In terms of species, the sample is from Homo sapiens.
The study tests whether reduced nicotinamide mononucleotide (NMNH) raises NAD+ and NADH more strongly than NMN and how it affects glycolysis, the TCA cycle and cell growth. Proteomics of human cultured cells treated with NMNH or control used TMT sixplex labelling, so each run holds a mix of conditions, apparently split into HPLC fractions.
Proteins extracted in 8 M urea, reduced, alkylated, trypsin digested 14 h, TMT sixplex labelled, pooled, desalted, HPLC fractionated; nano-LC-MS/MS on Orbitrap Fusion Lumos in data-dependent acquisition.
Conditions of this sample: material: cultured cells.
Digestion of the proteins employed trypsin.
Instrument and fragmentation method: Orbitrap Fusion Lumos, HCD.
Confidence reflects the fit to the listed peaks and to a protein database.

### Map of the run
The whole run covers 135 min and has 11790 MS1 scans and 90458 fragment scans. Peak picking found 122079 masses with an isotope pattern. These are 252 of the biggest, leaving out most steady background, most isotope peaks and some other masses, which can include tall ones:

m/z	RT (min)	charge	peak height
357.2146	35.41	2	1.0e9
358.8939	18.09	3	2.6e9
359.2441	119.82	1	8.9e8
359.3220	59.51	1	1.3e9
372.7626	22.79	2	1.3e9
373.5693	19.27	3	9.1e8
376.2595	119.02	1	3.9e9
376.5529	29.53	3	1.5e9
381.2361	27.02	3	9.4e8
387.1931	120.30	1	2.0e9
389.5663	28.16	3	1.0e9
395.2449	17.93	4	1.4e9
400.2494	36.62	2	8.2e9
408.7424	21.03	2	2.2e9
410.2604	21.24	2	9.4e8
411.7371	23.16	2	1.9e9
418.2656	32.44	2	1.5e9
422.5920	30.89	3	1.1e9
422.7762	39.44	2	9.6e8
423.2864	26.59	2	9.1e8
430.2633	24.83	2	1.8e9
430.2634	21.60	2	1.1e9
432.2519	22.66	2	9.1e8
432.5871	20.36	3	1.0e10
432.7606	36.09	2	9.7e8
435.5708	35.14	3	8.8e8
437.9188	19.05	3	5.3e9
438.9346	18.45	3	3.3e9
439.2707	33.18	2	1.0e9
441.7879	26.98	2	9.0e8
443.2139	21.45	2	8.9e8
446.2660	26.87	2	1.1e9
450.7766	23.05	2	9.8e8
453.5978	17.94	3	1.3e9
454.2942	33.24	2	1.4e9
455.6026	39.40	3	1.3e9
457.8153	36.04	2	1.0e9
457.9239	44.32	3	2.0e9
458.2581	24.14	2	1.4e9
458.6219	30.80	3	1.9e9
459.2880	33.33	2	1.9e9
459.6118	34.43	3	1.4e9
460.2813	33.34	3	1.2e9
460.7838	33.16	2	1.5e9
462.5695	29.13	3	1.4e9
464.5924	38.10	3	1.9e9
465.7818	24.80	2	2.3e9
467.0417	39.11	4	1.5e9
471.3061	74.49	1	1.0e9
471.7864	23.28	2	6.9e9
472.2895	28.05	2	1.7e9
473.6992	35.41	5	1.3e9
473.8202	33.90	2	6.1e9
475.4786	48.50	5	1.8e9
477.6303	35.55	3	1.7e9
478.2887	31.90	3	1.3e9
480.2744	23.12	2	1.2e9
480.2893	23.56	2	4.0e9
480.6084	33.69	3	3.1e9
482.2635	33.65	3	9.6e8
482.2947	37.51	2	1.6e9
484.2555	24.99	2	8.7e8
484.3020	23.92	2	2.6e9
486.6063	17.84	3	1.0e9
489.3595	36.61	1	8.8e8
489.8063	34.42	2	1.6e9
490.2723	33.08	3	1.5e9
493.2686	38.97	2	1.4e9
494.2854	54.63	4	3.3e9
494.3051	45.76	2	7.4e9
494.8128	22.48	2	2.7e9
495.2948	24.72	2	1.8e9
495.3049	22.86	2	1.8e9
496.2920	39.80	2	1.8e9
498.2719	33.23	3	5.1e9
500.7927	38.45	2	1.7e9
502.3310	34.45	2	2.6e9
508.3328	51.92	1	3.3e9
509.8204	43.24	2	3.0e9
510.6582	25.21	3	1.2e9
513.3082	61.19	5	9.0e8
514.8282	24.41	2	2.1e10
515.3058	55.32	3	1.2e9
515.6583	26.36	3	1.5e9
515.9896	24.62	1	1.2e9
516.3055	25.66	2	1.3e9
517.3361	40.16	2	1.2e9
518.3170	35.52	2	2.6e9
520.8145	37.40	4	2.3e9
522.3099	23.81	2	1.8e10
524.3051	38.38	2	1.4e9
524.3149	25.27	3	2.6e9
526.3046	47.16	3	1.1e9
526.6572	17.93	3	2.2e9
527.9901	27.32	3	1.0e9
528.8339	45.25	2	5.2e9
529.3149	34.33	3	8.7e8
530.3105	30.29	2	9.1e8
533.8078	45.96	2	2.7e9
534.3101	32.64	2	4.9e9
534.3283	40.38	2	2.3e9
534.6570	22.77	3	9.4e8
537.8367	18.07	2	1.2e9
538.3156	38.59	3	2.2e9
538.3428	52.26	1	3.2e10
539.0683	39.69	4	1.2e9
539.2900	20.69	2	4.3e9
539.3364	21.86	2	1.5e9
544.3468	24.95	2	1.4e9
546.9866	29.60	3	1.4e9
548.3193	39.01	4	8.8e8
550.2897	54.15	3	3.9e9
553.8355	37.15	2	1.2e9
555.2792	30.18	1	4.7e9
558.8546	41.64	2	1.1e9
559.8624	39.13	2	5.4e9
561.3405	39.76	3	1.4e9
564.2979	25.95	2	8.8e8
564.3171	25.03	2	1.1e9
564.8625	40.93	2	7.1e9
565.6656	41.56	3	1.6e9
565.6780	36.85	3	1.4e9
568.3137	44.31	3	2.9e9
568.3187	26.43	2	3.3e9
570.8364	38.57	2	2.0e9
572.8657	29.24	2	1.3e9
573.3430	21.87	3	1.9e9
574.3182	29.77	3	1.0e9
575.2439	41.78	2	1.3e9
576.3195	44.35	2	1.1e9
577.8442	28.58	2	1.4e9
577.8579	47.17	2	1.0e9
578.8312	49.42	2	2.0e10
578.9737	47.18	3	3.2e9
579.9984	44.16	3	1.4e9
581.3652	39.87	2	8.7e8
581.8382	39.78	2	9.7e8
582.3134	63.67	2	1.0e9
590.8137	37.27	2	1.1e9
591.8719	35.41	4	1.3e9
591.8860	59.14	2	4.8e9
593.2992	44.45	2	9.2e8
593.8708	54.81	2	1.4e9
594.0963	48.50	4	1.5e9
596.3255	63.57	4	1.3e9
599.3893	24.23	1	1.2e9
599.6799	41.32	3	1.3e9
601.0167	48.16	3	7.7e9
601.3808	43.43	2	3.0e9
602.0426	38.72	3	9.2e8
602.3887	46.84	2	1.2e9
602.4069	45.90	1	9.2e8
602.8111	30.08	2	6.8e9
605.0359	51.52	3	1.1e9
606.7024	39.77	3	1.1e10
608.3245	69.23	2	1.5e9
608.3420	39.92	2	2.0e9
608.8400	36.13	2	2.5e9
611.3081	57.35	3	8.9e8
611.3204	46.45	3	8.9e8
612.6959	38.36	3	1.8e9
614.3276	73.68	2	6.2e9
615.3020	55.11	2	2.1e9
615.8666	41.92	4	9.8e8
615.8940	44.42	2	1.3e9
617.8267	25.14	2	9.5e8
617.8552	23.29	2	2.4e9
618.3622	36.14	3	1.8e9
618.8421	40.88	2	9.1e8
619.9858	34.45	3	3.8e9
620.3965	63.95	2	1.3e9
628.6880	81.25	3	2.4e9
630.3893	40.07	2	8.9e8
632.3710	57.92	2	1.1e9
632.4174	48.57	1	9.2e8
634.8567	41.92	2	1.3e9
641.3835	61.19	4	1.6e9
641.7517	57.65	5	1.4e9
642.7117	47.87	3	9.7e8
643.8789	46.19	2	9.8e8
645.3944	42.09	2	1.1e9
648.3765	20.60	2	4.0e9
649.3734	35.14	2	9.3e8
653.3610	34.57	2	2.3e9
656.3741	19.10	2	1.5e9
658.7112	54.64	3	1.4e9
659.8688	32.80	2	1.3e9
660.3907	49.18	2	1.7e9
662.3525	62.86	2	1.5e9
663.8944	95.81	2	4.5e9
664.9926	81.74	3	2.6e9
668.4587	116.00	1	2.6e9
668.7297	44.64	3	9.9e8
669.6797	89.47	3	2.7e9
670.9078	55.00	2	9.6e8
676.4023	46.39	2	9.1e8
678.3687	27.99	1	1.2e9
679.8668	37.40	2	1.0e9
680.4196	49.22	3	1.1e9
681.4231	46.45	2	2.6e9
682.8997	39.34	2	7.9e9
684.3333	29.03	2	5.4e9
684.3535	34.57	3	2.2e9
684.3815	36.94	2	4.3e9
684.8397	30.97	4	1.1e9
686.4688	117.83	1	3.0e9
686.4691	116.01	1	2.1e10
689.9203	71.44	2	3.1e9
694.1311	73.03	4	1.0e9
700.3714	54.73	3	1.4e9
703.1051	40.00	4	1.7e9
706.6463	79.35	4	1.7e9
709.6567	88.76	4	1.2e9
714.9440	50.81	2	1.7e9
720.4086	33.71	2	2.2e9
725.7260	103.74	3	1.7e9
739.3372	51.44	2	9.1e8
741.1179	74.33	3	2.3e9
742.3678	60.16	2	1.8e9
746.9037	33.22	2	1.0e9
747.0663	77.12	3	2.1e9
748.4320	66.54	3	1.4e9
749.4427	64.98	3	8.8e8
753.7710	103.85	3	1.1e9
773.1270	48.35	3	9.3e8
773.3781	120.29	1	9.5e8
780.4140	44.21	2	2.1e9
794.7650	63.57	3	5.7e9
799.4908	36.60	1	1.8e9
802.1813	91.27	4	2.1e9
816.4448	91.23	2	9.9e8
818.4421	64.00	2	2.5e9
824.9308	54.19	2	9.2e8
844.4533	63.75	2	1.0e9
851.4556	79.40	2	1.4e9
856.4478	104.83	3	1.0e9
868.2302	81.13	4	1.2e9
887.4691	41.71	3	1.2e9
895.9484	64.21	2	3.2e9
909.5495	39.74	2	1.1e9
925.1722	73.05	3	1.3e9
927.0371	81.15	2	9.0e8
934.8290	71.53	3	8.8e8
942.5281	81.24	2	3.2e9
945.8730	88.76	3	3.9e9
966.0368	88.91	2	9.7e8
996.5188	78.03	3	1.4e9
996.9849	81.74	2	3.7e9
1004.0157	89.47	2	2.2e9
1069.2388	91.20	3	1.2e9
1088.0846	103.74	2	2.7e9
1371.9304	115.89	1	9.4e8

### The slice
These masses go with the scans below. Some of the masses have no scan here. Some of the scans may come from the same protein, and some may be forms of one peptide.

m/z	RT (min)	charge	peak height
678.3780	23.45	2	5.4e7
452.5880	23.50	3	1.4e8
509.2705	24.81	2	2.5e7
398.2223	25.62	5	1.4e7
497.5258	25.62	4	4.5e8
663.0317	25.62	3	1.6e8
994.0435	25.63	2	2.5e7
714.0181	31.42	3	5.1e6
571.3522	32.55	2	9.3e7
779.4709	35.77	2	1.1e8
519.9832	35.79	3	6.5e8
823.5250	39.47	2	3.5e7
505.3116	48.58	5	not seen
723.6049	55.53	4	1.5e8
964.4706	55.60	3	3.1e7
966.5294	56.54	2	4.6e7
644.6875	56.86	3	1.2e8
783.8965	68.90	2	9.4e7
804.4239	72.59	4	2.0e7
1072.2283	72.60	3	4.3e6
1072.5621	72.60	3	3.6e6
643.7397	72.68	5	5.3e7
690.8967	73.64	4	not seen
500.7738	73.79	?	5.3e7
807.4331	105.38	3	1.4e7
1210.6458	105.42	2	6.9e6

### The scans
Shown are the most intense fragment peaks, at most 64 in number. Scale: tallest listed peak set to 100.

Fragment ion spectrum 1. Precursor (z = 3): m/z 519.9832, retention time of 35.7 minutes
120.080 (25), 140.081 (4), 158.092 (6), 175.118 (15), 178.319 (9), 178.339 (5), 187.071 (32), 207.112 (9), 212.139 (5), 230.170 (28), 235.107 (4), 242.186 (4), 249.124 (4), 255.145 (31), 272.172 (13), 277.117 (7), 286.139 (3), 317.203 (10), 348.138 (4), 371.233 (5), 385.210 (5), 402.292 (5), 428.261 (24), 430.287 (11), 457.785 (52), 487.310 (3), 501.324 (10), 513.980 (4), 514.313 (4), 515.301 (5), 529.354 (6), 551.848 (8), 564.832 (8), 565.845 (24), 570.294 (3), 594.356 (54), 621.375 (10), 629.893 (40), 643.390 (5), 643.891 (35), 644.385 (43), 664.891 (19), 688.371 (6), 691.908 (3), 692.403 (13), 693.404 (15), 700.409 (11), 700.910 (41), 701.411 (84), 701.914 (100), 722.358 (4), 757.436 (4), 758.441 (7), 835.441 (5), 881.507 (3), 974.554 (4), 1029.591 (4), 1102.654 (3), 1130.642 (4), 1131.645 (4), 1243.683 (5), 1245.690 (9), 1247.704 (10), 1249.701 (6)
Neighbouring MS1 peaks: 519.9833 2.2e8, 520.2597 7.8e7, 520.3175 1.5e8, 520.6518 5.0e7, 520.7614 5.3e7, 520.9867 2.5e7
Possible sequences:
1) [TMT6plex]-SIVDK[TMT6plex]EGVPR 99%
Protein: Eukaryotic translation initiation factor 3 subunit C-like protein (EIF3CL, B5ME19) (or a close relative)
Marked peaks:
158.092: y1-NH3
175.118: y1
187.071: internal EG
230.170: whole tag
255.145: y2-NH3
272.172: y2
286.139: internal EGV
317.203: b1
402.292: a2
428.261: y4
430.287: b2
457.785: y6^2
487.310: internal K[TMT6plex]E
501.324: b5^2
513.980: p-H2O^3
514.313: p-NH3^3
515.301: y7^2
529.354: b3
564.832: y8^2
565.845: b6^2
594.356: b7^2
621.375: y9^2
643.891: b8^2
644.385: b4
1029.591: y7

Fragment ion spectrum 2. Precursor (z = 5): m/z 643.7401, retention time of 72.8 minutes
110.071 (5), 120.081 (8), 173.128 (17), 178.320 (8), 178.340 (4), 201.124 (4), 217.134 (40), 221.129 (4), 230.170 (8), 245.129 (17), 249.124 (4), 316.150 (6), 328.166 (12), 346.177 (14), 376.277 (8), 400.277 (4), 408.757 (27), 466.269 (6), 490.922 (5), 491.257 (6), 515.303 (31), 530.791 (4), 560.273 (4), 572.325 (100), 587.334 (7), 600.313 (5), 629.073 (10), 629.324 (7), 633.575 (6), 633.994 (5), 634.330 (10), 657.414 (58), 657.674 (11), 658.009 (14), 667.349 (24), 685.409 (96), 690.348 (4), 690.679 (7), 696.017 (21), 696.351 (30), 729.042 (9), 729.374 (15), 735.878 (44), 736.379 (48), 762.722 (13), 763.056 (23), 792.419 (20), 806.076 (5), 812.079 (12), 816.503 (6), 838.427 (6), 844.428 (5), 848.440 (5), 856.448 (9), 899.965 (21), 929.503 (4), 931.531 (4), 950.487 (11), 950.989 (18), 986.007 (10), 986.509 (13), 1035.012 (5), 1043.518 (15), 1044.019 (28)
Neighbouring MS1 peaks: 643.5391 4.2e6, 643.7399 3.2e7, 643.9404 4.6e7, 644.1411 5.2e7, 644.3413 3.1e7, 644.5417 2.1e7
Possible sequences:
1) [TMT6plex]-GLDGIPFTVDATSQIHC[Carbamidomethyl]IEDFHRK[TMT6plex] 99%
Protein: Thyroid receptor-interacting protein 6 (TRIP6, Q15654)
Marked peaks:
110.071: H immonium
120.081: F immonium
173.128: internal TV-CO
201.124: internal TV
217.134: internal PF-CO
221.129: internal FT-CO
230.170: whole tag
245.129: internal PF
249.124: internal FT
316.150: internal TVD
328.166: internal PFT-H2O
346.177: internal PFT
376.277: y1
400.277: b2
408.757: y4^2
466.269: y5^2
490.922: y9^3
491.257: y9^3 M+1
515.303: b3
530.791: y6^2
560.273: internal PFTVD
572.325: b4
587.334: y7^2
600.313: y12^3
633.994: y13^3
634.330: y13^3 M+1
657.414: a5
657.674: y14^3
658.009: y14^3 M+1
667.349: y8^2
685.409: b5
696.017: y15^3
696.351: y15^3 M+1
729.042: y16^3
729.374: y16^3 M+1
735.878: y9^2
736.379: y9^2 M+1
762.722: y17^3
763.056: y17^3 M+1
792.419: y10^2
816.503: y4
856.448: y11^2
899.965: y12^2
931.531: y5
950.487: y13^2
950.989: y13^2 M+1
986.007: y14^2
986.509: y14^2 M+1
1035.012: y15-NH3^2
1043.518: y15^2
1044.019: y15^2 M+1

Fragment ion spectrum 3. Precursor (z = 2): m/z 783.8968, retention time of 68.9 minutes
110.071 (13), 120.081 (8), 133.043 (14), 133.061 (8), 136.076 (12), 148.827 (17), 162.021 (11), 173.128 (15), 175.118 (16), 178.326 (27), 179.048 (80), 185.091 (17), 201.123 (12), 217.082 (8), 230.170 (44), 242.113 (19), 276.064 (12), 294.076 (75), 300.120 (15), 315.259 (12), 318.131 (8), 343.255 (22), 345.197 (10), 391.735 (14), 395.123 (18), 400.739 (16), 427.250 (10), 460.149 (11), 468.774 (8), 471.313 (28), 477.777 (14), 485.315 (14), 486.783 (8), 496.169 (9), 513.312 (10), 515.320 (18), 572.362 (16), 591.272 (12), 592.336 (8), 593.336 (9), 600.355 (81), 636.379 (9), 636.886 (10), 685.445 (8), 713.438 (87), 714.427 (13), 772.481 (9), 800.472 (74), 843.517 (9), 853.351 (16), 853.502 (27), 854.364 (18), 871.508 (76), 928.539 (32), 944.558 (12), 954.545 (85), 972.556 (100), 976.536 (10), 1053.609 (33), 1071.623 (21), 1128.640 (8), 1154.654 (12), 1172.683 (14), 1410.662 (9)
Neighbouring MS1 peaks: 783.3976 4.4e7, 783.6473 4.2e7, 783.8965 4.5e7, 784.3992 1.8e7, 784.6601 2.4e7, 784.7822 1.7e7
Possible sequences:
1) [TMT6plex]-IQELSATVTTDC[Carbamidomethyl] 99%
Protein: Thyroid receptor-interacting protein 6 (TRIP6, Q15654)
Marked peaks:
133.043: C(cam) immonium
173.128: internal LS-CO
179.048: y1
201.123: internal LS
217.082: internal TD
230.170: whole tag
276.064: y2-H2O
294.076: y2
300.120: internal TTD-H2O
315.259: a1
318.131: internal TTD
343.255: b1
395.123: y3
471.313: b2
496.169: y4
572.362: a3
600.355: b3
685.445: a4
713.438: b4
772.481: a5
800.472: b5
843.517: a6
853.502: b6-H2O
854.364: y8
871.508: b6
944.558: a7
954.545: b7-H2O
972.556: b7
1053.609: b8-H2O
1071.623: b8
1154.654: b9-H2O

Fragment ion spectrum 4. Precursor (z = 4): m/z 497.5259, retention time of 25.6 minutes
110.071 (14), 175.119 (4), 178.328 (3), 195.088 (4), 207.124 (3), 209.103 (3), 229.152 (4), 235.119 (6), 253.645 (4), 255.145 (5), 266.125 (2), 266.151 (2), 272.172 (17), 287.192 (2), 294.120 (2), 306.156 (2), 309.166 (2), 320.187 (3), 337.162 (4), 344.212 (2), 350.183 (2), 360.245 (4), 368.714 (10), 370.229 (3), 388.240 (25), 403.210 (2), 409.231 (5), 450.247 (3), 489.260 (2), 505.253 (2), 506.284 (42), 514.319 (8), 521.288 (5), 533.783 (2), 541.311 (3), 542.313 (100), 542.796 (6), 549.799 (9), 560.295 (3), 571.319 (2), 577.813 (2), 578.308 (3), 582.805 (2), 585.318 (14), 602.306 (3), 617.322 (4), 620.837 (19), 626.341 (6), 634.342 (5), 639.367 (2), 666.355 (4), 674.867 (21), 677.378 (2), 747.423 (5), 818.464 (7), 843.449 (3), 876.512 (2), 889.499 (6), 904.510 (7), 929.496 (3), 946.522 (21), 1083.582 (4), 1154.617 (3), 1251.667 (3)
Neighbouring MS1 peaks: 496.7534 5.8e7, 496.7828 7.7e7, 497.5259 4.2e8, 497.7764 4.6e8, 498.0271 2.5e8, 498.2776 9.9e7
Possible sequences:
1) [TMT6plex]-GTPGPPPAHGAALQPHPR 99%
Protein: Thyroid receptor-interacting protein 6 (TRIP6, Q15654)
Marked peaks:
110.071: H immonium
175.119: y1
195.088: internal HG
207.124: internal PH-CO
209.103: internal AH
235.119: internal PH
253.645: y4^2
255.145: y2-NH3
266.125: internal AHG
266.151: internal PPA
272.172: y2
287.192: b1
306.156: internal PAH
337.162: internal AHGA
360.245: a2
370.229: b2-H2O
388.240: b2
403.210: internal PPAH
409.231: y3
450.247: y13^3
489.260: y4-NH3
505.253: internal PAHGAA
506.284: y4
514.319: a4
521.288: b9^2
533.783: y10-NH3^2
542.313: b4
549.799: b10^2
577.813: y11^2
585.318: b11^2
617.322: y5-NH3
620.837: b12^2
626.341: y12^2
634.342: y5
639.367: b5
666.355: y13-NH3^2
674.867: y13^2
677.378: b13^2
747.423: y6
818.464: y7
876.512: a8
889.499: y8
904.510: b8
929.496: y9-NH3
946.522: y9
1083.582: y10
1154.617: y11
1251.667: y12

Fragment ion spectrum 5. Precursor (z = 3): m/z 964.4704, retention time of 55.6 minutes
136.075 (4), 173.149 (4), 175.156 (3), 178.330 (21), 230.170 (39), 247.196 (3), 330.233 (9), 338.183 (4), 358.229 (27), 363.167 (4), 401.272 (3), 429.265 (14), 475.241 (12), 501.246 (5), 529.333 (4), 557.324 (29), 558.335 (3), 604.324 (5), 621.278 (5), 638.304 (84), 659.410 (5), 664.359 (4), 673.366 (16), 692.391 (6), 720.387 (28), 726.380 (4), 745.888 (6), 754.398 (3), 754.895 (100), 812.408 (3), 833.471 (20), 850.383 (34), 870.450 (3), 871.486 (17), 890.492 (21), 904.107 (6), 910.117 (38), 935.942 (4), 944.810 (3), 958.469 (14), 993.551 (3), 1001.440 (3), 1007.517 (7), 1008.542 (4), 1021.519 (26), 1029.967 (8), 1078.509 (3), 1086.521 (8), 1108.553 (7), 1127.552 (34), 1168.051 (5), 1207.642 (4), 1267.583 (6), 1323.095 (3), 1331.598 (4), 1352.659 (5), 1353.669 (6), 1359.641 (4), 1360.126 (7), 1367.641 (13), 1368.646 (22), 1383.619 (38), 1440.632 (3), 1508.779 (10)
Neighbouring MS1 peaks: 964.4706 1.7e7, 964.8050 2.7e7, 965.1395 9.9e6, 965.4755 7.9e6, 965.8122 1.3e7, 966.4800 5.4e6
Possible sequences:
1) [TMT6plex]-QAQYLGMSC[Carbamidomethyl]DGPFK[TMT6plex]PDHYRY 99%
Protein: Adenosylhomocysteinase (AHCY, P23526)
Marked peaks:
136.075: Y immonium
230.170: whole tag
330.233: a1
338.183: y2
358.229: b1
363.167: internal AQY
401.272: a2
429.265: b2
501.246: y3
529.333: a3
557.324: b3
604.324: y7^2
621.278: y4-NH3
638.304: y4
659.410: internal GPFK[TMT6plex]
692.391: a4
720.387: b4
726.380: y9^2
745.888: y10-H2O^2
754.895: y10^2
812.408: y11^2
833.471: b5
850.383: y6
890.492: b6
935.942: y13^2
958.469: p-H2O^3
1029.967: y15^2
1086.521: y16^2
1108.553: b8
1127.552: b16^2
1168.051: y17^2
1207.642: y7
1267.583: y19^2
1383.619: b10
1440.632: b11
1508.779: y10

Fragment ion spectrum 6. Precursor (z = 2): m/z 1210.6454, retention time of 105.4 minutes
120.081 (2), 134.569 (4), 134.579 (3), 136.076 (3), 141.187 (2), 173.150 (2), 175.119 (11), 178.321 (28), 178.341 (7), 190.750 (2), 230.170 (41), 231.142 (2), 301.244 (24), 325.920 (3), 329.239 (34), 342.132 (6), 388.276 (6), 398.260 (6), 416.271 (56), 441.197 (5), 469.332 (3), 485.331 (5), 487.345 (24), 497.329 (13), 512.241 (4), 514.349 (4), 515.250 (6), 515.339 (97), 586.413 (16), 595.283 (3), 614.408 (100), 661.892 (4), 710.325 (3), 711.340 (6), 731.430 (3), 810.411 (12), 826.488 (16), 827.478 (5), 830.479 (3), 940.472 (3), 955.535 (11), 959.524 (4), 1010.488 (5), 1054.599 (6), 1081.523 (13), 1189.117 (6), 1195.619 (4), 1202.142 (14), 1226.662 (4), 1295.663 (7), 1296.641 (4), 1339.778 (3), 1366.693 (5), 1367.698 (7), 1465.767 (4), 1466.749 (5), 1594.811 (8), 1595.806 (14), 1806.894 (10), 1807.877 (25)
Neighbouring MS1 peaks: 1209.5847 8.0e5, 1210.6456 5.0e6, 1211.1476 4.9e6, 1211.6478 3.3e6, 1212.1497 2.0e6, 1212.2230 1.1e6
Possible sequences:
1) [TMT6plex]-VSVVPDEVATIAAEVTSFSNR 99%
Protein: FAD synthase (FLAD1, Q8NFF5)
Marked peaks:
120.081: F immonium
175.119: y1
230.170: whole tag
301.244: a1
329.239: b1
342.132: internal PDE
388.276: a2
398.260: b2-H2O
416.271: b2
441.197: internal VPDE
487.345: a3
497.329: b3-H2O
515.339: b3
586.413: a4
614.408: b4
711.340: y6
810.411: y7
826.488: b6
955.535: b7
1010.488: y9
1054.599: b8
1081.523: y10
1202.142: p-NH3^2
1295.663: y12
1339.778: b11
1366.693: y13
1367.698: y13 M+1
1465.767: y14
1594.811: y15
1595.806: y15 M+1
1806.894: y17

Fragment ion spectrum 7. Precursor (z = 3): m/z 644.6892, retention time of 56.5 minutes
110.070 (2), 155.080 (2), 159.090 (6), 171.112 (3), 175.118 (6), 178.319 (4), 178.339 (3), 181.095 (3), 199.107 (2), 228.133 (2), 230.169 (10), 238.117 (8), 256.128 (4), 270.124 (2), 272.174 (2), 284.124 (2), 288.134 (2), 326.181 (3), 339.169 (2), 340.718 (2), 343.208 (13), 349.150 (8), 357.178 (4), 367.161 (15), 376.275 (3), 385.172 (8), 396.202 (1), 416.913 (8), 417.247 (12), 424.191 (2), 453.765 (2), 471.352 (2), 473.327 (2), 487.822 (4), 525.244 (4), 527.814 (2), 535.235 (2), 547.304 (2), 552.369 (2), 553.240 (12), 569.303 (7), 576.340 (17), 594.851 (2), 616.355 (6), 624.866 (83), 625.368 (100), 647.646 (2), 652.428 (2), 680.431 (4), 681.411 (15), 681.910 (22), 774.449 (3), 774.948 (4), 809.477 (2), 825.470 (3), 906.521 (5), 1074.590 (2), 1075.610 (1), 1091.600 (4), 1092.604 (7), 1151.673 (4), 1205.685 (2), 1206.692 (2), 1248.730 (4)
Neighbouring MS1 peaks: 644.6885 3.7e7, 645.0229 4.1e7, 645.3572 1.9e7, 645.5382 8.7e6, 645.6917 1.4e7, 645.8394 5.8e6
Possible sequences:
1) [Acetyl]-SGPTWLPPK[TMT6plex]QPEPAR 99%
Protein: Thyroid receptor-interacting protein 6 (TRIP6, Q15654)
Marked peaks:
155.080: internal GP
159.090: W immonium
171.112: internal PT-CO
175.118: y1
181.095: internal PT-H2O
199.107: internal PT
230.169: whole tag
256.128: a3
270.124: internal TW-H2O
284.124: b3
288.134: internal TW
326.181: y3-NH3
343.208: y3
357.178: a4
367.161: b4-H2O
385.172: b4
527.814: y7^2
552.369: internal PPK[TMT6plex]
553.240: b5-H2O
569.303: y5
576.340: y8^2
616.355: y9-NH3^2
624.866: y9^2
625.368: y9^2 M+1
680.431: internal PPK[TMT6plex]Q
681.411: y10^2
681.910: y10^2 M+1
774.449: y11^2
774.948: y11^2 M+1
809.477: internal PK[TMT6plex]QPE
906.521: internal PPK[TMT6plex]QPE
1151.673: y8
1248.730: y9

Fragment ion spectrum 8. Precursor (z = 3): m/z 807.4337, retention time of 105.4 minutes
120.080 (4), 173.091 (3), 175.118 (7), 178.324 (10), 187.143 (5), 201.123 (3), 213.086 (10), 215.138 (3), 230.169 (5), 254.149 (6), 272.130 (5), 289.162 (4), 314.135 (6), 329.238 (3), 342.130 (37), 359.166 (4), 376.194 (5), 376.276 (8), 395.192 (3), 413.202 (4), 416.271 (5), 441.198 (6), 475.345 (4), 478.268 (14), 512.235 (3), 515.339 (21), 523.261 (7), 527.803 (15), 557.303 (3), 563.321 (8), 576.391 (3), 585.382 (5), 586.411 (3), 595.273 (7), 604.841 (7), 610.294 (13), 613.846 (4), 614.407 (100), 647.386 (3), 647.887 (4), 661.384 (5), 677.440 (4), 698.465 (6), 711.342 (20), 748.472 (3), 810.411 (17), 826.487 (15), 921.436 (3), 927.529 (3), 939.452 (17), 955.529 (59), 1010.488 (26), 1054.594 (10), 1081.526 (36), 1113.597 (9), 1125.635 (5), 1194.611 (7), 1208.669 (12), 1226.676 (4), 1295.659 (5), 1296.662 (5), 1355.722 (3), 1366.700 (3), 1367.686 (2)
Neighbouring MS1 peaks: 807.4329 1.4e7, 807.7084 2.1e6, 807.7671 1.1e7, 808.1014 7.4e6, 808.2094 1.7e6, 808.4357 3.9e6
The same neutral mass as scan 6, in a different charge state and at about the same time. Shared peaks include scan 6's b8, y1, y6, y7, y9, y10, y12 and y13.
Possible sequences:
1) [TMT6plex]-VSVVPDEVATIAAEVTSFSNR 99%
Protein: FAD synthase (FLAD1, Q8NFF5)
Marked peaks:
120.080: F immonium
173.091: internal AT
175.118: y1
187.143: internal TI-CO
201.123: internal VT
213.086: internal PD
215.138: internal TI
230.169: whole tag
289.162: y2
329.238: b1
342.130: internal PDE
359.166: y3-NH3
376.194: y3
416.271: b2
441.198: internal VPDE
512.235: internal PDEVA
515.339: b3
523.261: y4
586.411: a4
610.294: y5
614.407: b4
711.342: y6
810.411: y7
826.487: b6
921.436: y8-H2O
927.529: a7
939.452: y8
955.529: b7
1010.488: y9
1054.594: b8
1081.526: y10
1125.635: b9
1194.611: y11
1208.669: b10-H2O
1226.676: b10
1295.659: y12
1296.662: y12 M+1
1366.700: y13

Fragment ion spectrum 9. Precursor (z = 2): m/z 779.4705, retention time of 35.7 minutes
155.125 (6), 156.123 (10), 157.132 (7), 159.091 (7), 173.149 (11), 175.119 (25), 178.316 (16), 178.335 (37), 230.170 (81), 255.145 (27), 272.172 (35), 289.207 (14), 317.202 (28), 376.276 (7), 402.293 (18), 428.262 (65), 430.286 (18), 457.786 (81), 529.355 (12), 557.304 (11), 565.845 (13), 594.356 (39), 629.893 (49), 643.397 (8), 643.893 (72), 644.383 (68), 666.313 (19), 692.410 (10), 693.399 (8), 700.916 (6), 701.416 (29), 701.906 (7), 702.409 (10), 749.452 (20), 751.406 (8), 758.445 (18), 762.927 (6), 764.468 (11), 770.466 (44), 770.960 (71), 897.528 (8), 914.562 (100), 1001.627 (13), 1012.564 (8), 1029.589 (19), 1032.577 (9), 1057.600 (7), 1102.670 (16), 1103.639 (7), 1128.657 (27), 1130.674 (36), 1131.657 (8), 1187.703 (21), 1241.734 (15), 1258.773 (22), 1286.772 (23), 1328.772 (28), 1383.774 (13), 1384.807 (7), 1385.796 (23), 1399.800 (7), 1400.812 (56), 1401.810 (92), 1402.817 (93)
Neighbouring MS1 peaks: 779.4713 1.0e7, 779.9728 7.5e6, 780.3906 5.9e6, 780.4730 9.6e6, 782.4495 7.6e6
Same neutral mass as scan 1, at another charge and at about the same time. The peaks in common include scan 1's b6^2, b7^2, b8^2, y1, y2, y4, y6^2 and y7.
Possible sequences:
1) [TMT6plex]-SIVDK[TMT6plex]EGVPR 99%
Protein: Eukaryotic translation initiation factor 3 subunit C-like protein (EIF3CL, B5ME19) (or a close relative)
Marked peaks:
175.119: y1
230.170: whole tag
255.145: y2-NH3
272.172: y2
289.207: a1
317.202: b1
402.293: a2
428.262: y4
430.286: b2
457.786: y6^2
529.355: b3
557.304: y5
565.845: b6^2
594.356: b7^2
643.397: internal K[TMT6plex]EGV
643.893: b8^2
644.383: b4
692.410: b9^2
770.466: p-H2O^2
770.960: p-NH3^2
897.528: y6-NH3
914.562: y6
1012.564: y7-NH3
1029.589: y7
1128.657: y8
1130.674: b6
1187.703: b7
1241.734: y9
1258.773: a8
1286.772: b8

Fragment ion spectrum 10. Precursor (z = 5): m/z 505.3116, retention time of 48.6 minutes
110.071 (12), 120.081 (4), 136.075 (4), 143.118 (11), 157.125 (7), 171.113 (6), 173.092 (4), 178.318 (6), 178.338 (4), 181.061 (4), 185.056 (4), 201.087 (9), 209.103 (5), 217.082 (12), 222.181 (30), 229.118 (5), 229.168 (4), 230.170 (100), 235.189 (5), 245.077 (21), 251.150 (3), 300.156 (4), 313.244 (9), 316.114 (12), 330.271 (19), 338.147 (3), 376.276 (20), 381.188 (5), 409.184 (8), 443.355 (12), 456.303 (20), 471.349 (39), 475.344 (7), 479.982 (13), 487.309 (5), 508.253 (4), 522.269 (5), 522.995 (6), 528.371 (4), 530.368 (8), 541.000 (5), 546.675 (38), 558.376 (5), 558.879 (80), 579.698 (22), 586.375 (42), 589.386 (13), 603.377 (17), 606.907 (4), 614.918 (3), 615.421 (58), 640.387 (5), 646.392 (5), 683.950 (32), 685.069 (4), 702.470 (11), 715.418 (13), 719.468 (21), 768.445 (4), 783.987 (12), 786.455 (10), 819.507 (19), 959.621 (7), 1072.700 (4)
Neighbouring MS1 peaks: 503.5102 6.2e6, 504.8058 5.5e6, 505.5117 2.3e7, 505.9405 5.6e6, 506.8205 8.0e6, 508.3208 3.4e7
Possible sequences:
1) K[TMT6plex]LDEAVAEAHLGK[TMT6plex]LNVK[TMT6plex] 99%
Protein: Adenosylhomocysteinase (AHCY, P23526)
Marked peaks:
110.071: H immonium
143.118: internal AV-CO
171.113: internal AV
173.092: internal EA-CO
201.087: internal EA
209.103: internal AH
217.082: internal DE-CO
229.118: internal LD
230.170: whole tag
245.077: internal DE
251.150: internal HL
300.156: internal EAV
316.114: internal DEA
330.271: a1
338.147: internal EAH
376.276: y1
409.184: internal AEAH
443.355: a2
456.303: y8^3
471.349: b2
475.344: y2
479.982: y9^3
522.995: y10^3
528.371: internal LGK[TMT6plex]
530.368: y5^2
546.675: y11^3
558.376: a3
558.879: y6^2
579.698: y12^3
586.375: b3
589.386: y3
603.377: y13^3
606.907: y7-NH3^2
615.421: y7^2
646.392: y14^3
683.950: y8^2
702.470: y4
715.418: b4
719.468: y9^2
768.445: b5-H2O
783.987: y10^2
786.455: b5
819.507: y11^2

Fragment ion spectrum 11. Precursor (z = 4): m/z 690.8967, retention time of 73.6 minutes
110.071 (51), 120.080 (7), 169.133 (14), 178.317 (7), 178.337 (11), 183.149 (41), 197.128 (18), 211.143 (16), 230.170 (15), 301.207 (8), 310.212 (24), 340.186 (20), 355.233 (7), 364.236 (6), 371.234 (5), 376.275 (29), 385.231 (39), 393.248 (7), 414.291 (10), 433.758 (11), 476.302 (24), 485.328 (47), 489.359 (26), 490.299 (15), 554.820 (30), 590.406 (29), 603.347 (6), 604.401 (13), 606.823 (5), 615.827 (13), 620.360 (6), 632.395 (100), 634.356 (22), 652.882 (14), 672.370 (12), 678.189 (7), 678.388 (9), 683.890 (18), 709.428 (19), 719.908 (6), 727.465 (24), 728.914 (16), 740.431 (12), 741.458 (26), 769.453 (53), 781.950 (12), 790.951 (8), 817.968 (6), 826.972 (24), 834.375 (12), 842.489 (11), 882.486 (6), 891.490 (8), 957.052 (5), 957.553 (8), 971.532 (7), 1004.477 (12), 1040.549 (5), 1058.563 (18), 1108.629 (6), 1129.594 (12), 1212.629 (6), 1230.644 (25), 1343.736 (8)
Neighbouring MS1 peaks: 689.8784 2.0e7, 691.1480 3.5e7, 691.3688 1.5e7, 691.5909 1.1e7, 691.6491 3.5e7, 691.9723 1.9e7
Possible sequences:
1) [TMT6plex]-ALAFHPIEPVLITASEDHTLK[TMT6plex] 99%
Protein: Striatin (STRN, O43815)
Marked peaks:
110.071: H immonium
120.080: F immonium
169.133: internal PV-CO
183.149: internal PI-CO
197.128: internal PV
211.143: internal PI
230.170: whole tag
301.207: b1
310.212: internal PVL
340.186: internal PIE
355.233: y4-H2O^2
364.236: y4^2
376.275: y1
385.231: b5^2
414.291: b2
433.758: b6^2
485.328: b3
489.359: y2
490.299: b7^2
554.820: b8^2
590.406: y3
603.347: b9^2
604.401: a4
606.823: y9-H2O^2
615.827: y9^2
632.395: b4
652.882: b10^2
672.370: y10^2
709.428: b11^2
719.908: y11-H2O^2
727.465: y4
728.914: y11^2
741.458: a5
769.453: b5
817.968: y13-H2O^2
826.972: y13^2
842.489: y5
882.486: y14-H2O^2
891.490: y14^2
971.532: y6
1040.549: y7-H2O
1058.563: y7
1108.629: b8
1129.594: y8
1212.629: y9-H2O
1230.644: y9
1343.736: y10

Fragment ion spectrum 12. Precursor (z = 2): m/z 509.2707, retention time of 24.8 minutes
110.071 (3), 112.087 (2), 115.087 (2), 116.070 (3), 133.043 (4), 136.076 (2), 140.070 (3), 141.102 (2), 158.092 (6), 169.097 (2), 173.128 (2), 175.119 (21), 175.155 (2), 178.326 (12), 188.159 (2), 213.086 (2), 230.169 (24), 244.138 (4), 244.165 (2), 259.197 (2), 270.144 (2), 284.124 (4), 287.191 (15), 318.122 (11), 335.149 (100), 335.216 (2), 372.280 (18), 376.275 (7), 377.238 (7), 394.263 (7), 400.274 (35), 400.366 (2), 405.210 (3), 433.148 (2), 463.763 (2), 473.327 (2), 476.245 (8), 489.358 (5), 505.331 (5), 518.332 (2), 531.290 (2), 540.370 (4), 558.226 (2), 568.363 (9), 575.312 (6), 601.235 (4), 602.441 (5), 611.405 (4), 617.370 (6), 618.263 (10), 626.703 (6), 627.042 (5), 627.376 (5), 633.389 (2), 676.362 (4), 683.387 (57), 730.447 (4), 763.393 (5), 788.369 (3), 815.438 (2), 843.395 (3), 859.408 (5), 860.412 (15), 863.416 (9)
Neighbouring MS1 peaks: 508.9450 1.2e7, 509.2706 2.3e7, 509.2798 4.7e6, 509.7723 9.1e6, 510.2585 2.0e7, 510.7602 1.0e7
Possible sequences:
1) [TMT6plex]-GLPADC[Carbamidomethyl]R 95%
Protein: Serine/threonine-protein phosphatase 6 regulatory subunit 2 (PPP6R2, O75170)
Marked peaks:
112.087: R-NH3 immonium
133.043: C(cam) immonium
141.102: internal PA-CO
158.092: y1-NH3
169.097: internal PA
175.119: y1
230.169: whole tag
259.197: a1
284.124: internal PAD
287.191: b1
318.122: y2-NH3
335.149: y2
372.280: a2
400.274: b2
433.148: y3-NH3
540.370: a4
568.363: b4
601.235: y5-NH3
618.263: y5
683.387: b5

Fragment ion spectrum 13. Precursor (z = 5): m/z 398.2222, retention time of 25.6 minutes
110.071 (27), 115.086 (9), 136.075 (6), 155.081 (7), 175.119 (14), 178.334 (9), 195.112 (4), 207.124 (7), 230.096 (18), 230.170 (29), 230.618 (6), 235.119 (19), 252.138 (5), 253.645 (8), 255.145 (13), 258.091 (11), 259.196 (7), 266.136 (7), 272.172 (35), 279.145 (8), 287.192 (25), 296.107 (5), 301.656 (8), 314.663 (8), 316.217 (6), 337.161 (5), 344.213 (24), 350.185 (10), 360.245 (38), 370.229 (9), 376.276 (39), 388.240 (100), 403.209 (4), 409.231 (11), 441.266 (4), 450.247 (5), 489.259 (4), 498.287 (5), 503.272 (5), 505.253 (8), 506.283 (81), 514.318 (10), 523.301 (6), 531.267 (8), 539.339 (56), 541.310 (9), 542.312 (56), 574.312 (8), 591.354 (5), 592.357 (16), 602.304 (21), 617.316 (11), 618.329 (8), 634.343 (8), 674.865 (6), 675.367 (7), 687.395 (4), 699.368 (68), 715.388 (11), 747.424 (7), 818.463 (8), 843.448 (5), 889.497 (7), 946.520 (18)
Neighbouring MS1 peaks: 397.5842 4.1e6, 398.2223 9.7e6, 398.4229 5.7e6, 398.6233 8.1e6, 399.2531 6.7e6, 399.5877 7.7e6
The same neutral mass as scan 4, in a different charge state and at about the same time. Shared peaks include that scan's y4^2, y5, y6, y7, y8, y9, y13^2 and y13^3.
Possible sequences:
1) [TMT6plex]-GTPGPPPAHGAALQPHPR 99%
Protein: Thyroid receptor-interacting protein 6 (TRIP6, Q15654)
Marked peaks:
110.071: H immonium
155.081: internal PG
175.119: y1
195.112: internal PP
207.124: internal PH-CO
230.170: whole tag
235.119: internal PH
253.645: y4^2
255.145: y2-NH3
259.196: a1
272.172: y2
287.192: b1
337.161: internal AHGA
360.245: a2
370.229: b2-H2O
388.240: b2
403.209: internal PPAH
409.231: y3
450.247: y13^3
489.259: y4-NH3
505.253: internal PAHGAA
506.283: y4
514.318: a4
531.267: internal PPAHGA
542.312: b4
617.316: y5-NH3
634.343: y5
674.865: y13^2
675.367: y13^2 M+1
747.424: y6
818.463: y7
889.497: y8
946.520: y9

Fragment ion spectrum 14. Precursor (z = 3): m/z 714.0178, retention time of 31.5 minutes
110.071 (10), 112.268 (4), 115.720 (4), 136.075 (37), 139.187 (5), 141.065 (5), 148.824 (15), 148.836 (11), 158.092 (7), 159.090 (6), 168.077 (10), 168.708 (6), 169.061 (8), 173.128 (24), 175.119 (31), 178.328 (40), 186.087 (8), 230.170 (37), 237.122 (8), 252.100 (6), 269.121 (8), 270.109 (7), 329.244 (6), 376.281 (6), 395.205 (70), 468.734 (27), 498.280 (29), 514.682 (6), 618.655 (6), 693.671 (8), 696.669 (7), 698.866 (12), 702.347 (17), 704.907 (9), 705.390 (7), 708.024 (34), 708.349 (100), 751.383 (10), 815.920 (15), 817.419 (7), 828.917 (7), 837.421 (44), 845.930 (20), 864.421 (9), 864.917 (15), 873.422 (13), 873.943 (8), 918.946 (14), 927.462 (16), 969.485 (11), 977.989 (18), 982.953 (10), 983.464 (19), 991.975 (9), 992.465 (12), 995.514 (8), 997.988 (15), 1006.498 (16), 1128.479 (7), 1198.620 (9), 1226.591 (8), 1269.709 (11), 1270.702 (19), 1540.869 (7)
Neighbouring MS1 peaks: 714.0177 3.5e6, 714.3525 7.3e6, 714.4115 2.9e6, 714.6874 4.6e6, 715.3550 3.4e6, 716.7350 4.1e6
Possible sequences:
1) QGTYGGYFRDQK[TMT6plex]DGYR 99%
Protein: Eukaryotic translation initiation factor 3 subunit C-like protein (EIF3CL, B5ME19) (or a close relative)
Marked peaks:
136.075: Y immonium
158.092: a2
168.077: b2-H2O
169.061: b2-NH3
175.119: y1
186.087: b2
230.170: whole tag
270.109: b3-NH3
395.205: y3
498.280: y6^2
698.866: y9-NH3^2
708.349: p-NH3^3
815.920: b12^2
817.419: y11^2
837.421: y12-NH3^2
845.930: y12^2
864.421: b13-H2O^2
864.917: b13-NH3^2
873.422: b13^2
918.946: y13-NH3^2
927.462: y13^2
977.989: y14^2
983.464: b15^2
997.988: y15-NH3^2
1006.498: y15^2
1128.479: b10-NH3

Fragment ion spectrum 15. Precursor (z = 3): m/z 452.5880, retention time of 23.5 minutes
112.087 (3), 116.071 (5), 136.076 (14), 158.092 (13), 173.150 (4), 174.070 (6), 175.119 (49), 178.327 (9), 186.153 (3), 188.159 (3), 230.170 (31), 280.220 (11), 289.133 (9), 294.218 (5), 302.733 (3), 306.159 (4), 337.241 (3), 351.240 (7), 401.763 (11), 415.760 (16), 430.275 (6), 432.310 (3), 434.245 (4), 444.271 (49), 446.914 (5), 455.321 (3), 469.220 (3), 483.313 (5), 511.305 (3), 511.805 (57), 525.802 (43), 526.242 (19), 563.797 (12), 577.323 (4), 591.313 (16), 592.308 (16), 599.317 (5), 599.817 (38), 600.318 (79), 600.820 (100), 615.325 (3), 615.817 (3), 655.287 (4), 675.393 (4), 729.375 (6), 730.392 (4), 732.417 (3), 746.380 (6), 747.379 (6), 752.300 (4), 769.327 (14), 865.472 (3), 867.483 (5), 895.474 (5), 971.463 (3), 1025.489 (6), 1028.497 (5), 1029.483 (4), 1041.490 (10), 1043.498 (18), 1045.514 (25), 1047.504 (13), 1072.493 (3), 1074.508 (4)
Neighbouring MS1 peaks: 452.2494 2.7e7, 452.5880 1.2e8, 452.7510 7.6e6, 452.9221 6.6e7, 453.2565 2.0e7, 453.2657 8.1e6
Possible sequences:
1) [TMT6plex]-K[TMT6plex]NEGYMR 99%
Protein: Eukaryotic translation initiation factor 3 subunit C-like protein (EIF3CL, B5ME19) (or a close relative)
Marked peaks:
112.087: R-NH3 immonium
136.076: Y immonium
158.092: y1-NH3
175.119: y1
230.170: whole tag
289.133: y2-NH3
294.218: b1^2
306.159: y2
351.240: b2^2
415.760: b3^2
444.271: b4^2
446.914: p-NH3^3
469.220: y3
525.802: b5^2
526.242: y4
655.287: y5
752.300: y6-NH3
769.327: y6

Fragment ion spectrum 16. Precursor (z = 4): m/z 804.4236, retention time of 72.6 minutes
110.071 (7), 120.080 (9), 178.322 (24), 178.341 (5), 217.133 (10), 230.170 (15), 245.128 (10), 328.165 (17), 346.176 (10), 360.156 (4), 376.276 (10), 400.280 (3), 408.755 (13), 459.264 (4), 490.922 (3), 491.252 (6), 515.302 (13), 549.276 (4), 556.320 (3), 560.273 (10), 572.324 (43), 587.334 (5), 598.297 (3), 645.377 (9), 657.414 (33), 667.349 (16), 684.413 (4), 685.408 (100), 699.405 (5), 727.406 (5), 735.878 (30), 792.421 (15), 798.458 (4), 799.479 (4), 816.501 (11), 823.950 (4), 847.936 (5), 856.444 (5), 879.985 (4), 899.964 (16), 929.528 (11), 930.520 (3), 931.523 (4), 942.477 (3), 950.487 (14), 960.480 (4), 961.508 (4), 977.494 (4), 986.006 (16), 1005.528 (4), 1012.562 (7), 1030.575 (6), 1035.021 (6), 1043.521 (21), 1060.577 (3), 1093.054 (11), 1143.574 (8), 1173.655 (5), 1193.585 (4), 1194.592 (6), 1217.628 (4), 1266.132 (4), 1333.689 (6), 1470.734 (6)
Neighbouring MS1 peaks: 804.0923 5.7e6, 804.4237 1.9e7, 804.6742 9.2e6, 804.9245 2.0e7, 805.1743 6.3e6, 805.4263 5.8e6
Same neutral mass as scan 2, at another charge and at about the same time. Shared peaks include scan 2's y9^2, y9^3, y10^2, y11^2, y12^2, y13^2, y14^2 and y15^2.
Possible sequences:
1) [TMT6plex]-GLDGIPFTVDATSQIHC[Carbamidomethyl]IEDFHRK[TMT6plex] 99%
Protein: Thyroid receptor-interacting protein 6 (TRIP6, Q15654)
Marked peaks:
110.071: H immonium
120.080: F immonium
217.133: internal PF-CO
230.170: whole tag
245.128: internal PF
328.165: internal PFT-H2O
346.176: internal PFT
376.276: y1
400.280: b2
408.755: y4^2
490.922: y9^3
491.252: y9^3 M+1
515.302: b3
560.273: internal PFTVD
572.324: b4
587.334: y7^2
657.414: a5
667.349: y8^2
685.408: b5
735.878: y9^2
792.421: y10^2
799.479: y4-NH3
816.501: y4
847.936: y11-NH3^2
856.444: y11^2
899.964: y12^2
929.528: b7
931.523: y5
950.487: y13^2
977.494: y14-NH3^2
986.006: y14^2
1012.562: b8-H2O
1030.575: b8
1043.521: y15^2
1060.577: y6
1093.054: y16^2
1143.574: y17^2
1173.655: y7
1333.689: y8
1470.734: y9

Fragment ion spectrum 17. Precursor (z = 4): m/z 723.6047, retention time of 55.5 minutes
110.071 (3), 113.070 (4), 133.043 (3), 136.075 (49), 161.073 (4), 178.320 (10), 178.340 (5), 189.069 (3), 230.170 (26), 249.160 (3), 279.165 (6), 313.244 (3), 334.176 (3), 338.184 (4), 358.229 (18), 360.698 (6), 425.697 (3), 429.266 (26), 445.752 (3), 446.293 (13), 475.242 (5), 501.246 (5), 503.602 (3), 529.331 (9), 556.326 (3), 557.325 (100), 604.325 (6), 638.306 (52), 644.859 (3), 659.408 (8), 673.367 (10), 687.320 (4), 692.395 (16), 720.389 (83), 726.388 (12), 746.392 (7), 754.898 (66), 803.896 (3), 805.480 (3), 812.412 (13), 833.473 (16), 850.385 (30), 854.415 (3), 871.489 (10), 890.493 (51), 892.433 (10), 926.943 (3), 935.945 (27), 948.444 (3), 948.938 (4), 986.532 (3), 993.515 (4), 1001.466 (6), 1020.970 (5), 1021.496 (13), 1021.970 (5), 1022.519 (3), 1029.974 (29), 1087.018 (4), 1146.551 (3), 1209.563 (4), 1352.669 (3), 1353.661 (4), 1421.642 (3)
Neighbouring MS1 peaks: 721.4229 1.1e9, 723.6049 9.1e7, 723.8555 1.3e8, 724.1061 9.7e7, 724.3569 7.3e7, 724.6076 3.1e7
Same neutral mass as scan 5, at another charge and at about the same time. Shared peaks include that scan's y4, y6, y7^2, y9^2, y10^2, y11^2, y13^2 and y15^2.
Possible sequences:
1) [TMT6plex]-QAQYLGMSC[Carbamidomethyl]DGPFK[TMT6plex]PDHYRY 99%
Protein: Adenosylhomocysteinase (AHCY, P23526)
Marked peaks:
110.071: H immonium
133.043: C(cam) immonium
136.075: Y immonium
161.073: internal GM-CO
189.069: internal GM
230.170: whole tag
334.176: internal YLG
338.184: y2
358.229: b1
425.697: y6^2
429.266: b2
501.246: y3
503.602: y10^3
529.331: a3
557.325: b3
604.325: y7^2
638.306: y4
659.408: internal GPFK[TMT6plex]
692.395: a4
720.389: b4
726.388: y9^2
754.898: y10^2
803.896: y11-NH3^2
805.480: a5
812.412: y11^2
833.473: b5
850.385: y6
890.493: b6
892.433: y12^2
926.943: y13-H2O^2
935.945: y13^2
1001.466: y14^2
1020.970: y15-H2O^2
1029.974: y15^2

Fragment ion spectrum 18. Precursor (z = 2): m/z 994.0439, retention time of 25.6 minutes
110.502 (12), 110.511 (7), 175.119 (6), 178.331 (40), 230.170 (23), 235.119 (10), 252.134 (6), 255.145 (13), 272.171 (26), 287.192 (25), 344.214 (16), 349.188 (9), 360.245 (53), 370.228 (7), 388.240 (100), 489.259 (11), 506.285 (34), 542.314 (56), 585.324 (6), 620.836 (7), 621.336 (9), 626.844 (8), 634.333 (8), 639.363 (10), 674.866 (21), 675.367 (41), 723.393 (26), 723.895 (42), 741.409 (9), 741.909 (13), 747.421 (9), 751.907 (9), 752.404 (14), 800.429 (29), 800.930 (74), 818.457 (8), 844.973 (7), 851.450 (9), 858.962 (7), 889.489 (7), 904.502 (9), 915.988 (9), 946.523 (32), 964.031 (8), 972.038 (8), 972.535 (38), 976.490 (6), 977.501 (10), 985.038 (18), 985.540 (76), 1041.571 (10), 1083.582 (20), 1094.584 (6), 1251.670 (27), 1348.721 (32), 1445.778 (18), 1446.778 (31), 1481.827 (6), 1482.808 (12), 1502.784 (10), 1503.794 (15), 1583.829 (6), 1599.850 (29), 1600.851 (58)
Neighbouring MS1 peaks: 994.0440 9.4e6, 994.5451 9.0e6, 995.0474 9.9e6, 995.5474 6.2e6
Same neutral mass as scan 4, in a different charge state and at about the same time. The peaks in common include that scan's y4, y6, y7, y8, y9, y10, y12 and y13^2.
Possible sequences:
1) [TMT6plex]-GTPGPPPAHGAALQPHPR 99%
Protein: Thyroid receptor-interacting protein 6 (TRIP6, Q15654)
Marked peaks:
175.119: y1
230.170: whole tag
235.119: internal PH
252.134: internal PGP
255.145: y2-NH3
272.171: y2
287.192: b1
349.188: internal PGPP
360.245: a2
370.228: b2-H2O
388.240: b2
489.259: y4-NH3
506.285: y4
542.314: b4
585.324: b11^2
620.836: b12^2
621.336: b12^2 M+1
639.363: b5
674.866: y13^2
723.393: y14^2
723.895: y14^2 M+1
741.409: b14^2
741.909: b14^2 M+1
747.421: y6
751.907: y15^2
752.404: y15^2 M+1
800.429: y16^2
818.457: y7
889.489: y8
904.502: b8
946.523: y9
985.038: p-H2O^2
985.540: p-NH3^2
1041.571: b9
1083.582: y10
1251.670: y12
1348.721: y13
1445.778: y14
1446.778: y14 M+1
1502.784: y15
1503.794: y15 M+1
1599.850: y16

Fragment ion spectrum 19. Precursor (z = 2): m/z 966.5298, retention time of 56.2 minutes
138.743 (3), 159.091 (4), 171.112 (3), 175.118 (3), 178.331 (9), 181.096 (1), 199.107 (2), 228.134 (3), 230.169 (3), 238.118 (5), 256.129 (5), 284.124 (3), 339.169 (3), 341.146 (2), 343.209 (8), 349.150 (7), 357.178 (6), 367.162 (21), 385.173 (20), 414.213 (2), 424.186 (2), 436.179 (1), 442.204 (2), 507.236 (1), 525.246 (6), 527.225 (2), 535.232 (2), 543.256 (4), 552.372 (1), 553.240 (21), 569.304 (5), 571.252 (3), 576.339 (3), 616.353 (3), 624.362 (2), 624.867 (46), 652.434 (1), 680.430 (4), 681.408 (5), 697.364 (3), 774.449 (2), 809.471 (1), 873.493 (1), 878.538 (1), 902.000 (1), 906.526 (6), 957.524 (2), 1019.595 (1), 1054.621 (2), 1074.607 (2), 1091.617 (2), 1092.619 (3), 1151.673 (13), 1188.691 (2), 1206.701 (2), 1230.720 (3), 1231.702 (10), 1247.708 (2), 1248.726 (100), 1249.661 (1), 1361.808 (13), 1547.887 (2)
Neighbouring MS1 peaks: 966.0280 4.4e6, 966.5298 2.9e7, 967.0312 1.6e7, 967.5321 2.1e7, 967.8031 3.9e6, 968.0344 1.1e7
The same neutral mass as scan 7, at another charge and at about the same time. Recurring here: scan 7's y3, y5, y8, y8^2, y9, y9^2, y10^2 and y11^2.
Possible sequences:
1) [Acetyl]-SGPTWLPPK[TMT6plex]QPEPAR 99%
Protein: Thyroid receptor-interacting protein 6 (TRIP6, Q15654)
Marked peaks:
159.091: W immonium
171.112: internal PT-CO
175.118: y1
181.096: internal PT-H2O
199.107: internal PT
230.169: whole tag
256.129: a3
284.124: b3
343.209: y3
357.178: a4
367.162: b4-H2O
385.173: b4
543.256: a5
552.372: internal PPK[TMT6plex]
553.240: b5-H2O
569.304: y5
571.252: b5
576.339: y8^2
616.353: y9-NH3^2
624.867: y9^2
680.430: internal PPK[TMT6plex]Q
681.408: y10^2
697.364: y6
774.449: y11^2
809.471: internal PK[TMT6plex]QPE
873.493: y13^2
906.526: internal PPK[TMT6plex]QPE
957.524: p-H2O^2
1054.621: y7
1151.673: y8
1230.720: y9-H2O
1231.702: y9-NH3
1248.726: y9
1361.808: y10
1547.887: y11

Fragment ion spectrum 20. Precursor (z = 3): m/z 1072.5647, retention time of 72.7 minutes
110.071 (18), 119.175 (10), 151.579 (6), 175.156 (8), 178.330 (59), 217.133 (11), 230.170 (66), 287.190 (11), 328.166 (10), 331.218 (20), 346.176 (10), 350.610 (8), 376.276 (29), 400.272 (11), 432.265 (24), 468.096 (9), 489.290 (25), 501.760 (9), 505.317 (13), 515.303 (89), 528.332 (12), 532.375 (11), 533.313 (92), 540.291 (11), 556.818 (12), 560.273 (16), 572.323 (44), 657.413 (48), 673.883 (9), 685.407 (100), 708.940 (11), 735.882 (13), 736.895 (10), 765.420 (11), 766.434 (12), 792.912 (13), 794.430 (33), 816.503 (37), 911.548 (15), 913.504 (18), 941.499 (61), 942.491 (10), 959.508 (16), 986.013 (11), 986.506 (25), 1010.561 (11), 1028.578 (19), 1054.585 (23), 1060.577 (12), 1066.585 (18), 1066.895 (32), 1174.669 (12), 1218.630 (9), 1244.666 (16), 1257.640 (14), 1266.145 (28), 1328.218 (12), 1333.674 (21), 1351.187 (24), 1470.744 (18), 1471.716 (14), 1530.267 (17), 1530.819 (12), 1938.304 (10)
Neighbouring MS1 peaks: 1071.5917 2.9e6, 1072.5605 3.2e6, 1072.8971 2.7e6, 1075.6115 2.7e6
Possible sequences:
1) [TMT6plex]-GLDGIPFTVDATSQIHC[Carbamidomethyl]IEDFHRK[TMT6plex] with an M+1 precursor 98%
Protein: Thyroid receptor-interacting protein 6 (TRIP6, Q15654)
Marked peaks:
110.071: H immonium
230.170: whole tag
287.190: b1
328.166: internal PFT-H2O
346.176: internal PFT
376.276: y1
400.272: b2
515.303: b3
532.375: y2
560.273: internal PFTVD
572.323: b4
657.413: a5
685.407: b5
735.882: y9^2
816.503: y4
941.499: b16^2
986.013: y14^2
986.506: y14^2 M+1
1060.577: y6
1244.666: b10
1333.674: y8
1470.744: y9

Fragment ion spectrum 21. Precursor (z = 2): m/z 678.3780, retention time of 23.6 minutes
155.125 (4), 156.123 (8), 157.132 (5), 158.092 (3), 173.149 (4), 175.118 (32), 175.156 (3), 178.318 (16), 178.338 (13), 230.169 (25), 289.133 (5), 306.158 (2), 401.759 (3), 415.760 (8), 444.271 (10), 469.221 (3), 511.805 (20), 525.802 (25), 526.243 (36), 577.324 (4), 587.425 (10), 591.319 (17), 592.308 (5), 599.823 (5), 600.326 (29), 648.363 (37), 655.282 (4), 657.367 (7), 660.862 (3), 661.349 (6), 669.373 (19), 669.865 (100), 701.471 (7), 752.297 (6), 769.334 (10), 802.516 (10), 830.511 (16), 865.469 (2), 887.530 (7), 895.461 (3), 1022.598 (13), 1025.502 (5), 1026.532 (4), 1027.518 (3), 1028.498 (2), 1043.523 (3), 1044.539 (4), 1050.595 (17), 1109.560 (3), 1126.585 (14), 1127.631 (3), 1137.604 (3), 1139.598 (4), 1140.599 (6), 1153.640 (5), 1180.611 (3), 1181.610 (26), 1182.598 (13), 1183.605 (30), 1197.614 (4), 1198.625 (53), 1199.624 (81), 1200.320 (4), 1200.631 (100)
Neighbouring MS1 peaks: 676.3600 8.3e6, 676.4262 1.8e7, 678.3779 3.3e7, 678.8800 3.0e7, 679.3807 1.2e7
The same neutral mass as scan 15, in a different charge state and at about the same time. The peaks in common include that scan's b4^2, b5^2, y1, y2, y3, y4, y5 and y6.
Possible sequences:
1) [TMT6plex]-K[TMT6plex]NEGYMR 99%
Protein: Eukaryotic translation initiation factor 3 subunit C-like protein (EIF3CL, B5ME19) (or a close relative)
Marked peaks:
158.092: y1-NH3
175.118: y1
230.169: whole tag
289.133: y2-NH3
306.158: y2
444.271: b4^2
469.221: y3
525.802: b5^2
526.243: y4
587.425: b1
591.319: b6^2
655.282: y5
669.373: p-H2O^2
669.865: p-NH3^2
701.471: b2
752.297: y6-NH3
769.334: y6
802.516: a3
830.511: b3
887.530: b4
1022.598: a5
1050.595: b5

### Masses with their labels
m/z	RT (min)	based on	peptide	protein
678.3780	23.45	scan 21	[TMT6plex]-K[TMT6plex]NEGYMR	EIF3CL (or a close relative)
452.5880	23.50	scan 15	[TMT6plex]-K[TMT6plex]NEGYMR	EIF3CL (or a close relative)
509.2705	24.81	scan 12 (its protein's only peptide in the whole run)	[TMT6plex]-GLPADC[Carbamidomethyl]R	PPP6R2 (rests on one peptide)
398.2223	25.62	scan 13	[TMT6plex]-GTPGPPPAHGAALQPHPR	TRIP6
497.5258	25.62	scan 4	[TMT6plex]-GTPGPPPAHGAALQPHPR	TRIP6
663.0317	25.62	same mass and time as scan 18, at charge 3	[TMT6plex]-GTPGPPPAHGAALQPHPR	TRIP6
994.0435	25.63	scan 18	[TMT6plex]-GTPGPPPAHGAALQPHPR	TRIP6
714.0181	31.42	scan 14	QGTYGGYFRDQK[TMT6plex]DGYR	EIF3CL (or a close relative)
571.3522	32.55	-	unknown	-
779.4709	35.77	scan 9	[TMT6plex]-SIVDK[TMT6plex]EGVPR	EIF3CL (or a close relative)
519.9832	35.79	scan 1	[TMT6plex]-SIVDK[TMT6plex]EGVPR	EIF3CL (or a close relative)
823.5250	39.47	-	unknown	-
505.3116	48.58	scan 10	K[TMT6plex]LDEAVAEAHLGK[TMT6plex]LNVK[TMT6plex]	AHCY
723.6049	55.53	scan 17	[TMT6plex]-QAQYLGMSC[Carbamidomethyl]DGPFK[TMT6plex]PDHYRY	AHCY
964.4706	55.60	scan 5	[TMT6plex]-QAQYLGMSC[Carbamidomethyl]DGPFK[TMT6plex]PDHYRY	AHCY
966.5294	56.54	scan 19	[Acetyl]-SGPTWLPPK[TMT6plex]QPEPAR	TRIP6
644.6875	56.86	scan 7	[Acetyl]-SGPTWLPPK[TMT6plex]QPEPAR	TRIP6
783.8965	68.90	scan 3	[TMT6plex]-IQELSATVTTDC[Carbamidomethyl]	TRIP6
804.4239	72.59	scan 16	[TMT6plex]-GLDGIPFTVDATSQIHC[Carbamidomethyl]IEDFHRK[TMT6plex]	TRIP6
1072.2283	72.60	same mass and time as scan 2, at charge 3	[TMT6plex]-GLDGIPFTVDATSQIHC[Carbamidomethyl]IEDFHRK[TMT6plex]	TRIP6
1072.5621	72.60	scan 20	[TMT6plex]-GLDGIPFTVDATSQIHC[Carbamidomethyl]IEDFHRK[TMT6plex] with an M+1 precursor	TRIP6
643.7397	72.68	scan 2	[TMT6plex]-GLDGIPFTVDATSQIHC[Carbamidomethyl]IEDFHRK[TMT6plex]	TRIP6
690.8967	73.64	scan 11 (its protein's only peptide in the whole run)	[TMT6plex]-ALAFHPIEPVLITASEDHTLK[TMT6plex]	STRN (rests on one peptide)
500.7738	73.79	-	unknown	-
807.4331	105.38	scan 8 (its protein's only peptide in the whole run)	[TMT6plex]-VSVVPDEVATIAAEVTSFSNR	FLAD1 (rests on one peptide)
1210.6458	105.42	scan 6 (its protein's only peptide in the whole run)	[TMT6plex]-VSVVPDEVATIAAEVTSFSNR	FLAD1 (rests on one peptide)

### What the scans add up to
- Scans 1, 9, 14, 15 and 21: 3 peptides of Eukaryotic translation initiation factor 3 subunit C-like protein (EIF3CL, B5ME19). These scans cover residues 95-104 and 879-901 of its 914 residues. Each could also come from a close relative.
- Scans 2, 3, 4, 7, 13, 16, 18, 19 and 20: 4 peptides of Thyroid receptor-interacting protein 6 (TRIP6, Q15654). These scans cover residues 2-16, 26-43, 371-394 and 465-476 of its 476 residues.
- Scans 5, 10 and 17: 2 peptides of Adenosylhomocysteinase (AHCY, P23526). These scans cover residues 389-405 and 413-432 of its 432 residues.